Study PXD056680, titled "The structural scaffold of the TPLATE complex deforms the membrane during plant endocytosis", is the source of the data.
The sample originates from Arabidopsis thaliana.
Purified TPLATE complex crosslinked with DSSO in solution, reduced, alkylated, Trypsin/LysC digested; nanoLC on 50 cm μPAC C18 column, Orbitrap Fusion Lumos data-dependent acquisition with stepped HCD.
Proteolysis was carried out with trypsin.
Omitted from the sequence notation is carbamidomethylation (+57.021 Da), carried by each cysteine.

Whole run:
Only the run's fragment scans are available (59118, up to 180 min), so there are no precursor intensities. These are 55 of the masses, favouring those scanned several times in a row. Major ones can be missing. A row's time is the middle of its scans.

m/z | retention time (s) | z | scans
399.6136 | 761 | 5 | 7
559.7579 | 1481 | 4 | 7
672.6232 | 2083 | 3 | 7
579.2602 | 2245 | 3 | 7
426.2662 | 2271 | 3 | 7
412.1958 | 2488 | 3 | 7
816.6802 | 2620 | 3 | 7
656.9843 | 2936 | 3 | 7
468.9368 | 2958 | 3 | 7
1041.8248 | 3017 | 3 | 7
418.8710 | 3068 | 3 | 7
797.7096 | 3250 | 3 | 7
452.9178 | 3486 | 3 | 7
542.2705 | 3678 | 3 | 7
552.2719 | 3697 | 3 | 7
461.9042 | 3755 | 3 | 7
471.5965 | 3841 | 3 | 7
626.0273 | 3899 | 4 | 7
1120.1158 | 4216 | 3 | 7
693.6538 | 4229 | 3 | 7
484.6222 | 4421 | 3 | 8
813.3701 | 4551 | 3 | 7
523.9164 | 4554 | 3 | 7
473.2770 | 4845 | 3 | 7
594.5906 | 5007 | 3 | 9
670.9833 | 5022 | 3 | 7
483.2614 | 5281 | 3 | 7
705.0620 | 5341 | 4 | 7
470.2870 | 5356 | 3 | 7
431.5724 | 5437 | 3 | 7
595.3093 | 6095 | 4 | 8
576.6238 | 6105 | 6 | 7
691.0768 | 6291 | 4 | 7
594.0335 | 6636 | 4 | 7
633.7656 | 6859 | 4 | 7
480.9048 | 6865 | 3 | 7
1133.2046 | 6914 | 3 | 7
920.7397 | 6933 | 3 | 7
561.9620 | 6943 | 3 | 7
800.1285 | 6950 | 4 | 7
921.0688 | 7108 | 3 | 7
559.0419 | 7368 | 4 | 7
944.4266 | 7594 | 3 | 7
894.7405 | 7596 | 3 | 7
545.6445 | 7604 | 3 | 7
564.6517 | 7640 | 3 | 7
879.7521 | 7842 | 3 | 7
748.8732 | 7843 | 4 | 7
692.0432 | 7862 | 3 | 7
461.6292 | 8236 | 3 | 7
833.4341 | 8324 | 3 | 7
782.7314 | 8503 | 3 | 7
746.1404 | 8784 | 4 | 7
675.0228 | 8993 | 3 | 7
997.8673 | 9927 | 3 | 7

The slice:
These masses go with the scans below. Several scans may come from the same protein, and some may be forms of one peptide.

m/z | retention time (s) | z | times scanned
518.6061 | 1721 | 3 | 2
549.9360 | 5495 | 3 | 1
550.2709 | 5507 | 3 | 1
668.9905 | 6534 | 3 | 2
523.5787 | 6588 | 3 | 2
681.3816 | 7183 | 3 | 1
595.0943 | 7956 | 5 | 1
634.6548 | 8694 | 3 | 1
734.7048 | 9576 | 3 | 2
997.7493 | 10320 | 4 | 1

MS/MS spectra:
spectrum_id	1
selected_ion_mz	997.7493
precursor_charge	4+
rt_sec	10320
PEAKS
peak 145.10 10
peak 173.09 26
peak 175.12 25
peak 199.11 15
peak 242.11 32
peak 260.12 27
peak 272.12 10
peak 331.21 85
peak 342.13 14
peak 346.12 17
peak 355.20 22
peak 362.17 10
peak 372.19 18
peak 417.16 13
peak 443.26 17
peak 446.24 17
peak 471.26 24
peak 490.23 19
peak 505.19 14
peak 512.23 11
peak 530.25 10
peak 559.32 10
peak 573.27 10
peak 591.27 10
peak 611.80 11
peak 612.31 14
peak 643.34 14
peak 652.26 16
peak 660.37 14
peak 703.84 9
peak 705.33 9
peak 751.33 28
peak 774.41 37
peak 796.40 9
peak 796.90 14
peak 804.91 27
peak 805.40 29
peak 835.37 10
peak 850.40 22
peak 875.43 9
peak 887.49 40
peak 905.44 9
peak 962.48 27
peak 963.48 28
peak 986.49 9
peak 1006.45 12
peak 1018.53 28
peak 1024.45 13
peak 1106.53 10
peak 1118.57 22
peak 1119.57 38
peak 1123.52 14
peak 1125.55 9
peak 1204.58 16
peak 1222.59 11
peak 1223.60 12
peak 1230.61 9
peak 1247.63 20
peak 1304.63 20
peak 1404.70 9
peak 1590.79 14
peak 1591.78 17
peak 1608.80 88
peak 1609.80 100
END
Plausible peptides: {"TASLPDEYFVVLVGDMITEDALPTYQTMINTLDGVR": 0.90}
Protein: Stearoyl-[acyl-carrier-protein] 9-desaturase 6, chloroplastic (S-ACP-DES6, Q84VY3)
Fragment annotation: {"a2": 145.10, "b2": 173.09, "y1": 175.12, "int(PT)": 199.11, "b3-H2O": 242.11, "b3": 260.12, "int(VGD)": 272.12, "y3": 331.21, "int(PDE)": 342.13, "int(TED)": 346.12, "b4-H2O": 355.20, "int(PTY)": 362.17, "y4": 446.24, "int(PTYQ)": 490.23, "y5": 559.32, "y6-NH3": 643.34, "y6": 660.37, "int(PDEYFV)": 751.33, "y7": 774.41, "y14++": 804.91, "y14++ iso1": 805.40, "y8": 887.49, "b9-H2O": 1006.45, "y9": 1018.53, "b9": 1024.45, "y10": 1119.57, "b10": 1123.52, "b11-H2O": 1204.58, "b11": 1222.59, "b11 iso1": 1223.60, "y11-NH3": 1230.61, "y11": 1247.63, "y14-H2O": 1590.79, "y14-NH3": 1591.78, "y14": 1608.80, "y14 iso1": 1609.80}

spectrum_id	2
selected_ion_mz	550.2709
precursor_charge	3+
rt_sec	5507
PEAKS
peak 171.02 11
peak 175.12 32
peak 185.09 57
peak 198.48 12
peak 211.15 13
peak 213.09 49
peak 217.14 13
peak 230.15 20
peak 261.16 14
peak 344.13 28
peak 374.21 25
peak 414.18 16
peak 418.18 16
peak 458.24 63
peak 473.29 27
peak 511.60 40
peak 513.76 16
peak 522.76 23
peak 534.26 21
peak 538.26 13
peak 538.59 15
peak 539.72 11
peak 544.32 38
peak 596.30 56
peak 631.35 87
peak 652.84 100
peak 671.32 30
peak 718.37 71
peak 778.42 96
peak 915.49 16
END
Plausible peptides: {"DPMLFEHFSAVAQR isolated at M+1": 0.99}
Protein: Stearoyl-[acyl-carrier-protein] 9-desaturase 6, chloroplastic (S-ACP-DES6, Q84VY3)
Fragment annotation: {"y1": 175.12, "a2": 185.09, "b2": 213.09, "int(LF)": 261.16, "b3": 344.13, "y3": 374.21, "int(FEH)": 414.18, "y8++": 458.24, "y4": 473.29, "y13+++": 511.60, "y9-H2O++": 513.76, "y9++": 522.76, "y5": 544.32, "y10++": 596.30, "y6": 631.35, "y11++": 652.84, "y12++": 718.37, "y7": 778.42, "y8": 915.49}

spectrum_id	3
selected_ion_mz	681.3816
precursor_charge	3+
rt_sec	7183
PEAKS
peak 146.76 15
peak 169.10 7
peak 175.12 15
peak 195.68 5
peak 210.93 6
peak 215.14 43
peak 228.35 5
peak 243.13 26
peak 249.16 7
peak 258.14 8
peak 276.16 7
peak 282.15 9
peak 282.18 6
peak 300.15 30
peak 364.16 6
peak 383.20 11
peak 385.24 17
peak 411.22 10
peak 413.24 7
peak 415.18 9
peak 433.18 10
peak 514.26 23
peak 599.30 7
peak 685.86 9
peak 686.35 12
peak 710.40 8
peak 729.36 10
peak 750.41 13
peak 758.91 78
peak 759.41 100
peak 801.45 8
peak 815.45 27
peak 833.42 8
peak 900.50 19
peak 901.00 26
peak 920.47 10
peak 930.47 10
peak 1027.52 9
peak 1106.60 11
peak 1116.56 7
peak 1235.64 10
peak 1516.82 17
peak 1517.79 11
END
Plausible peptides: {"LEGIIPALETSHALAHLEK": 0.90}
Protein: Tryptophan synthase beta chain 2, chloroplastic (TSB2, P25269)
Fragment annotation: {"int(PA)": 169.10, "a2": 215.14, "b2": 243.13, "y2-H2O": 258.14, "y2": 276.16, "b3-H2O": 282.15, "int(IPA)": 282.18, "b3": 300.15, "a4": 385.24, "int(PALE)": 411.22, "b4": 413.24, "int(PALETS)": 599.30, "y14-NH3++": 750.41, "b15++": 758.91, "b15++ iso1": 759.41, "y15++": 815.45, "y17++": 900.50, "y17++ iso1": 901.00, "y10": 1106.60, "y11": 1235.64, "b15": 1516.82}

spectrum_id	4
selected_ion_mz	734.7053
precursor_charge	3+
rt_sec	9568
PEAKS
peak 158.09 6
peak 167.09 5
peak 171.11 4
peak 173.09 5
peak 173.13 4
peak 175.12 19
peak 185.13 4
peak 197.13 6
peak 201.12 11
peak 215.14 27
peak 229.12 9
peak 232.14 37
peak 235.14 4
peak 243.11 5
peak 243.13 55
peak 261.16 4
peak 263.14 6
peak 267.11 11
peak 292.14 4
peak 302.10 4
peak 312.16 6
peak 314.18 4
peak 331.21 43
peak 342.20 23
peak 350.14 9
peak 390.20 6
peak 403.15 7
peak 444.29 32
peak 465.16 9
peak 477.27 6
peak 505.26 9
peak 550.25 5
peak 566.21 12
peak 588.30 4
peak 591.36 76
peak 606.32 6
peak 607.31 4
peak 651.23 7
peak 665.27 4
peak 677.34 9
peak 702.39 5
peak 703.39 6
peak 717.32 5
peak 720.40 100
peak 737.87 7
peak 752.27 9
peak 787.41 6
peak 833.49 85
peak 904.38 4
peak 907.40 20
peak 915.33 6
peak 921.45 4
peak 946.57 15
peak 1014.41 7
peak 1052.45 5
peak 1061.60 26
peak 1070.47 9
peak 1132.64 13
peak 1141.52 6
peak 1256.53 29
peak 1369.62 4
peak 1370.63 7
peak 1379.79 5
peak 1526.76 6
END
Plausible peptides: {"LEVYTADDYADILEFLVGR": 0.99}
Protein: Stearoyl-[acyl-carrier-protein] 9-desaturase 6, chloroplastic (S-ACP-DES6, Q84VY3)
Fragment annotation: {"y1-NH3": 158.09, "int(TA)": 173.09, "y1": 175.12, "int(EV-CO)": 201.12, "a2": 215.14, "int(EV)": 229.12, "y2": 232.14, "int(VY-CO)": 235.14, "b2": 243.13, "int(FL)": 261.16, "int(VY)": 263.14, "int(ADD)": 302.10, "y3-NH3": 314.18, "y3": 331.21, "b3": 342.20, "int(DYA)": 350.14, "int(LEF)": 390.20, "int(TADD)": 403.15, "y4": 444.29, "int(ADDY)": 465.16, "a4": 477.27, "b4": 505.26, "b5-H2O": 588.30, "y5": 591.36, "b5": 606.32, "b6": 677.34, "y6-H2O": 702.39, "y6": 720.40, "y7": 833.49, "b8": 907.40, "y8": 946.57, "b9-H2O": 1052.45, "y9": 1061.60, "b9": 1070.47, "y10": 1132.64, "b11": 1256.53, "b12": 1369.62, "b12 iso1": 1370.63}

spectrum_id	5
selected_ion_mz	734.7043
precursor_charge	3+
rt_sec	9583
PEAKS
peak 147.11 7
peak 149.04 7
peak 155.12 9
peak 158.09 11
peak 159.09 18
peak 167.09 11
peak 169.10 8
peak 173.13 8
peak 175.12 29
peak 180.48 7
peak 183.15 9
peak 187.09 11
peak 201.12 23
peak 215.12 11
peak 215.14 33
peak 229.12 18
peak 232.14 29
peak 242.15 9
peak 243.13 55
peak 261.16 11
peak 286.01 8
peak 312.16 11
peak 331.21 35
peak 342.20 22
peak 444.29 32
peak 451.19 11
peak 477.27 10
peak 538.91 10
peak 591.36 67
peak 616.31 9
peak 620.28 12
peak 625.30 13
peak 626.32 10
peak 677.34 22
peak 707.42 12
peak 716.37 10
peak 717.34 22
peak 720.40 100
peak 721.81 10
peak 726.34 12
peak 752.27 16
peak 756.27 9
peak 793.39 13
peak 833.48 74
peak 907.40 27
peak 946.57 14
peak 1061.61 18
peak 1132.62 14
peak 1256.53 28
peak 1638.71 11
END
The same precursor as scan 4 and at about the same time. Shared peaks include scan 4's y1, y2, y3, y4, y5, y6, y7 and y8.
Plausible peptides: {"LEVYTADDYADILEFLVGR": 0.99}
Protein: Stearoyl-[acyl-carrier-protein] 9-desaturase 6, chloroplastic (S-ACP-DES6, Q84VY3)
Fragment annotation: {"y1-NH3": 158.09, "y1": 175.12, "int(EV-CO)": 201.12, "a2": 215.14, "int(EV)": 229.12, "y2": 232.14, "b2": 243.13, "int(FL)": 261.16, "y3": 331.21, "b3": 342.20, "y4": 444.29, "y5": 591.36, "b6": 677.34, "y6": 720.40, "y7": 833.48, "b8": 907.40, "y8": 946.57, "b11": 1256.53}

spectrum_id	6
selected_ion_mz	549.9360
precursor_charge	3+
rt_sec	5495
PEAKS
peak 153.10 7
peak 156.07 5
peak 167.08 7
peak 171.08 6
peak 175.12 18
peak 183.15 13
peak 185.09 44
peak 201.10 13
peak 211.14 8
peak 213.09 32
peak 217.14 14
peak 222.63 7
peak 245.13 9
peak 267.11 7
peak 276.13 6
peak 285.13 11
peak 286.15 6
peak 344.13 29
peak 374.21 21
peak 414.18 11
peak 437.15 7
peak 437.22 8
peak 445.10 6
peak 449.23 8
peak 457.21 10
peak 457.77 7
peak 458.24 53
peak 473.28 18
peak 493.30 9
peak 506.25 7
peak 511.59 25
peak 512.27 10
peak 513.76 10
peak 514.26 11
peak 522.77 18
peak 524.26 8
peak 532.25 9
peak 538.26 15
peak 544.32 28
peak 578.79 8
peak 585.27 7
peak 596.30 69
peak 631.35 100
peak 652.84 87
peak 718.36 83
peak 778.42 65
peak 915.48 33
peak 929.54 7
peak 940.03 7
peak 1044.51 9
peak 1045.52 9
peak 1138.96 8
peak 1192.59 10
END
Plausible peptides: {"DPMLFEHFSAVAQR": 0.99}
Protein: Stearoyl-[acyl-carrier-protein] 9-desaturase 6, chloroplastic (S-ACP-DES6, Q84VY3)
Fragment annotation: {"y1": 175.12, "a2": 185.09, "b2": 213.09, "int(ML-CO)": 217.14, "int(ML)": 245.13, "int(EH)": 267.11, "int(HF)": 285.13, "y2-NH3": 286.15, "b3": 344.13, "y3": 374.21, "int(FEH)": 414.18, "y8-H2O++": 449.23, "b4": 457.21, "y8++": 458.24, "y4": 473.28, "y13+++": 511.59, "y9-H2O++": 513.76, "y9-H2O++ iso1": 514.26, "y9++": 522.77, "y5": 544.32, "y10++": 596.30, "y6": 631.35, "y11++": 652.84, "y12++": 718.36, "y7": 778.42, "y8": 915.48, "y9": 1044.51, "y9 iso1": 1045.52}

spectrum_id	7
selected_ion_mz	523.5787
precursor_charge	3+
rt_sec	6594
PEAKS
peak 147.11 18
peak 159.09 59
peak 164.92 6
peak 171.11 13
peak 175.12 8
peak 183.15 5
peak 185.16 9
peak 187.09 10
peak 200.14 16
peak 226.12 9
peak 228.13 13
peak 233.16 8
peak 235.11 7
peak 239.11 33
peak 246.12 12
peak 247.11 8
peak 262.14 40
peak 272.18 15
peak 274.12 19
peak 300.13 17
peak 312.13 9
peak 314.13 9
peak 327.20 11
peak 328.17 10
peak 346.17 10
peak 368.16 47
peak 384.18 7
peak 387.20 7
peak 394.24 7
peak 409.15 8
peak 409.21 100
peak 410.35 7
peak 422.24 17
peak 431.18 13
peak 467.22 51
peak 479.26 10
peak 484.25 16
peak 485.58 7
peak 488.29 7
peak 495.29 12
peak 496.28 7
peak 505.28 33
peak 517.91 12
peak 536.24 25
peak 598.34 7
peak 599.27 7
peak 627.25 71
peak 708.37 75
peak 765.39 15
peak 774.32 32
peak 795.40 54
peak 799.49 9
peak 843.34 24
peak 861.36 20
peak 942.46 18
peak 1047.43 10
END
Plausible peptides: {"THEVCFSWIFDK": 0.99}
Protein: Stearoyl-[acyl-carrier-protein] 9-desaturase 6, chloroplastic (S-ACP-DES6, Q84VY3)
Fragment annotation: {"y1": 147.11, "immonium W": 159.09, "int(FS)": 235.11, "b2": 239.11, "int(SW-CO)": 246.12, "y2": 262.14, "int(SW)": 274.12, "b5++": 314.13, "y5-NH3++": 346.17, "b3": 368.16, "int(SWI)": 387.20, "y3": 409.21, "b7++": 431.18, "b4": 467.22, "b5": 627.25, "y5": 708.37, "b6": 774.32, "y6": 795.40, "b7-H2O": 843.34, "b7": 861.36, "y7": 942.46, "b8": 1047.43}

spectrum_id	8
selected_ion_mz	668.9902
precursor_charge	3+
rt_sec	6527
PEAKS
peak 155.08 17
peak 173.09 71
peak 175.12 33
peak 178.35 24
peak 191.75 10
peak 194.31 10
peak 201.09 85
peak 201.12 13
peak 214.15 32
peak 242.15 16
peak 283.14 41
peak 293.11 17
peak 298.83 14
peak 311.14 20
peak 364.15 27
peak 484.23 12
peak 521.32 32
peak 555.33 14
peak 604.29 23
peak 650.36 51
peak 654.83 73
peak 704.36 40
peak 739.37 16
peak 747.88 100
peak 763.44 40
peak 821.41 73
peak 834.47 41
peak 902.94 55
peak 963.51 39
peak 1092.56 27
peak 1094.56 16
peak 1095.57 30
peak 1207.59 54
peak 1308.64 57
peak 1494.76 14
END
Plausible peptides: {"AEYFSVTDEEALEAFKR": 0.99}
Protein: Tryptophan synthase beta chain 2, chloroplastic (TSB2, P25269)
Fragment annotation: {"a2": 173.09, "y1": 175.12, "b2": 201.09, "int(VT)": 201.12, "int(YF-CO)": 283.14, "int(EY)": 293.11, "int(YF)": 311.14, "b3": 364.15, "y4": 521.32, "y10++": 604.29, "y5": 650.36, "y11++": 654.83, "y12++": 704.36, "y13-NH3++": 739.37, "y13++": 747.88, "y6": 763.44, "y14++": 821.41, "y7": 834.47, "y15++": 902.94, "y8": 963.51, "y9": 1092.56, "y10": 1207.59, "y11": 1308.64, "y13": 1494.76}

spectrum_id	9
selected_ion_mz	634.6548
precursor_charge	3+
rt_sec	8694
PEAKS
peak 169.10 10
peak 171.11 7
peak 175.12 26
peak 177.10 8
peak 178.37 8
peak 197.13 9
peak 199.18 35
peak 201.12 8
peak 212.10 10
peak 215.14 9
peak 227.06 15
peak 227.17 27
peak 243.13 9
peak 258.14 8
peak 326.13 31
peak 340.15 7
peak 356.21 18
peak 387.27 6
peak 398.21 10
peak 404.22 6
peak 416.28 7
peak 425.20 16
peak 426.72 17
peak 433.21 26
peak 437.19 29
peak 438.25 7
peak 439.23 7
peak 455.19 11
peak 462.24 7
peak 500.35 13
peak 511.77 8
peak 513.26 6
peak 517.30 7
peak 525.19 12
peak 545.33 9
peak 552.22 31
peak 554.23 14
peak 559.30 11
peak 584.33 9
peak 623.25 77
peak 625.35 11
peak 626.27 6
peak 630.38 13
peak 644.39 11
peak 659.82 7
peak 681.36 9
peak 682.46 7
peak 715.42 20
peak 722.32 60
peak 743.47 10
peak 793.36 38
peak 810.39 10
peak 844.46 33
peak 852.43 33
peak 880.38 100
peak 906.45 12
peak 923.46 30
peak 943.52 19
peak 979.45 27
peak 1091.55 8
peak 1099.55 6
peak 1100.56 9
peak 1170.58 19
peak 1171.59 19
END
Plausible peptides: {"LLEIDPNGAVSAVADMMR": 0.99}
Protein: Stearoyl-[acyl-carrier-protein] 9-desaturase 6, chloroplastic (S-ACP-DES6, Q84VY3)
Fragment annotation: {"int(AV)": 171.11, "y1": 175.12, "a2": 199.18, "int(PN)": 212.10, "int(LE-CO)": 215.14, "b2": 227.17, "int(LE)": 243.13, "int(AVS)": 258.14, "int(PNGA)": 340.15, "b3": 356.21, "y3": 437.19, "y4": 552.22, "b5": 584.33, "y5": 623.25, "y6": 722.32, "y7": 793.36, "b8": 852.43, "y8": 880.38, "b9-NH3": 906.45, "b9": 923.46, "y9": 979.45, "b11-H2O": 1091.55}

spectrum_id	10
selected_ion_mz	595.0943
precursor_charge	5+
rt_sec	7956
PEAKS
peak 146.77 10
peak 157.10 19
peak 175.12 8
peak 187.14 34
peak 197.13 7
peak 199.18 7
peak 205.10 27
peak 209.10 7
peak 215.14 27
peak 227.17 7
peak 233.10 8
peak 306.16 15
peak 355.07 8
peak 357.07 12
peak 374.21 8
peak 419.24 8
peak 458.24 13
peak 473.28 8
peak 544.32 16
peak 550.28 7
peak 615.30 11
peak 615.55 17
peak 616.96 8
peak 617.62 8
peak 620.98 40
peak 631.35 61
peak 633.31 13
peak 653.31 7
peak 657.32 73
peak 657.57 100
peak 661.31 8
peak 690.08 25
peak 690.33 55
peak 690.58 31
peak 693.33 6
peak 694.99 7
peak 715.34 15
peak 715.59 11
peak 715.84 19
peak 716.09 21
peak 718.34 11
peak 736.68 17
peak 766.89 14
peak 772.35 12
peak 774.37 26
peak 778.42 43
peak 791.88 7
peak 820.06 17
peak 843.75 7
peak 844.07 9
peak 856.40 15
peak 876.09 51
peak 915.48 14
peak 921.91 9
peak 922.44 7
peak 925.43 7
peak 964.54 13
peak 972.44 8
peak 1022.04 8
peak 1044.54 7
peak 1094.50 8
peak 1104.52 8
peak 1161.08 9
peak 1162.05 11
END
Relative to scan 6, the neutral mass is about 1323.65 Da heavier. The peaks in common include that scan's y1, y3, y4, y5, y6, y7, y8 and y8++.
Plausible peptides: {"ITMPAHLMTDGRDPMLFEHFSAVAQR": 0.99}
Protein: Stearoyl-[acyl-carrier-protein] 9-desaturase 6, chloroplastic (S-ACP-DES6, Q84VY3)
Fragment annotation: {"y1": 175.12, "a2": 187.14, "b2-H2O": 197.13, "int(TM-CO)": 205.10, "int(AH)": 209.10, "b2": 215.14, "int(TM)": 233.10, "int(PAH)": 306.16, "y3": 374.21, "int(PAHL)": 419.24, "y8++": 458.24, "y4": 473.28, "y5": 544.32, "int(PAHLM)": 550.28, "y16+++": 620.98, "y6": 631.35, "b6-H2O": 633.31, "y19+++": 736.68, "y13++": 766.89, "y20+++": 774.37, "y7": 778.42, "y21+++": 820.06, "y22+++": 843.75, "y23+++": 876.09, "y8": 915.48, "y16-NH3++": 922.44, "y19++": 1104.52, "b20-H2O++": 1162.05}

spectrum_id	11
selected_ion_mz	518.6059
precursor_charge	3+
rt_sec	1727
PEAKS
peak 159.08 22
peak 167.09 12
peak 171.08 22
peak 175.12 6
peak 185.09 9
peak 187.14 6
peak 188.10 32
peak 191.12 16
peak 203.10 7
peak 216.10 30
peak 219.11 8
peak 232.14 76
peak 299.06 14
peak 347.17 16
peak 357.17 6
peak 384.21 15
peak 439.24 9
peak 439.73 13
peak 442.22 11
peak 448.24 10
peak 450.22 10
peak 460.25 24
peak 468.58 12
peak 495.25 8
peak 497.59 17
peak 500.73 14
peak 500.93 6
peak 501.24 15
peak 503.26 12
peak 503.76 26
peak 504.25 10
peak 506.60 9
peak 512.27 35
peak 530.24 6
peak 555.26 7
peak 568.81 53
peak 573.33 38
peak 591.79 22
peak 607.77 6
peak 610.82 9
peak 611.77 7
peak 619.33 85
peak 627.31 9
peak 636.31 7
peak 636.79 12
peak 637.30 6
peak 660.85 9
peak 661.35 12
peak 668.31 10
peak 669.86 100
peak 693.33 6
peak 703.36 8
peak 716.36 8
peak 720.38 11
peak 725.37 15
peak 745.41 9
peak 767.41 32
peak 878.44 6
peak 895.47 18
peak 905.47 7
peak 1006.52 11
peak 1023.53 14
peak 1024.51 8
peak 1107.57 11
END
Plausible peptides: {"SQTTLRYFPDGIR": 0.80}
Protein: non-specific serine/threonine protein kinase (AN1_LOCUS14967, A0A654FDB7), if the peptide is right
Fragment annotation: {"y1": 175.12, "int(TT-H2O)": 185.09, "a2": 188.10, "int(TT)": 203.10, "b2": 216.10, "y4": 460.25, "y8-H2O++": 503.26, "y8-NH3++": 503.76, "y8++": 512.27, "y9++": 568.81, "y10-NH3++": 610.82, "y10++": 619.33, "y11-H2O++": 660.85, "y11-NH3++": 661.35, "y11++": 669.86, "y12-NH3++": 725.37, "y8": 1023.53}

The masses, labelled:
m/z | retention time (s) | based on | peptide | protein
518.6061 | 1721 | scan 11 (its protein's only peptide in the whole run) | SQTTLRYFPDGIR (uncertain) | non-specific serine/threonine protein kinase (A0A654FDB7), if the peptide is right (rests on one peptide)
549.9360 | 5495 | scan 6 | DPMLFEHFSAVAQR | S-ACP-DES6
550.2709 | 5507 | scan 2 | DPMLFEHFSAVAQR isolated at M+1 | S-ACP-DES6
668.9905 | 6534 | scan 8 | AEYFSVTDEEALEAFKR | TSB2
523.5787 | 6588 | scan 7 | THEVCFSWIFDK | S-ACP-DES6
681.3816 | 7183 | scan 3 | LEGIIPALETSHALAHLEK | TSB2
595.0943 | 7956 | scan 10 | ITMPAHLMTDGRDPMLFEHFSAVAQR | S-ACP-DES6
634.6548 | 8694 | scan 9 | LLEIDPNGAVSAVADMMR | S-ACP-DES6
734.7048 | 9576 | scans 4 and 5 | LEVYTADDYADILEFLVGR | S-ACP-DES6
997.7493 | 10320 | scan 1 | TASLPDEYFVVLVGDMITEDALPTYQTMINTLDGVR | S-ACP-DES6

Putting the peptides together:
- Scans 1, 2, 4, 5, 6, 7, 9 and 10: 6 peptides of Stearoyl-[acyl-carrier-protein] 9-desaturase 6, chloroplastic (S-ACP-DES6, Q84VY3). These scans cover residues 112-147, 268-285, 288-332 and 376-387 of its 391 residues.
- Scans 3 and 8: 2 peptides of Tryptophan synthase beta chain 2, chloroplastic (TSB2, P25269). These scans cover residues 405-421 and 425-443 of its 475 residues.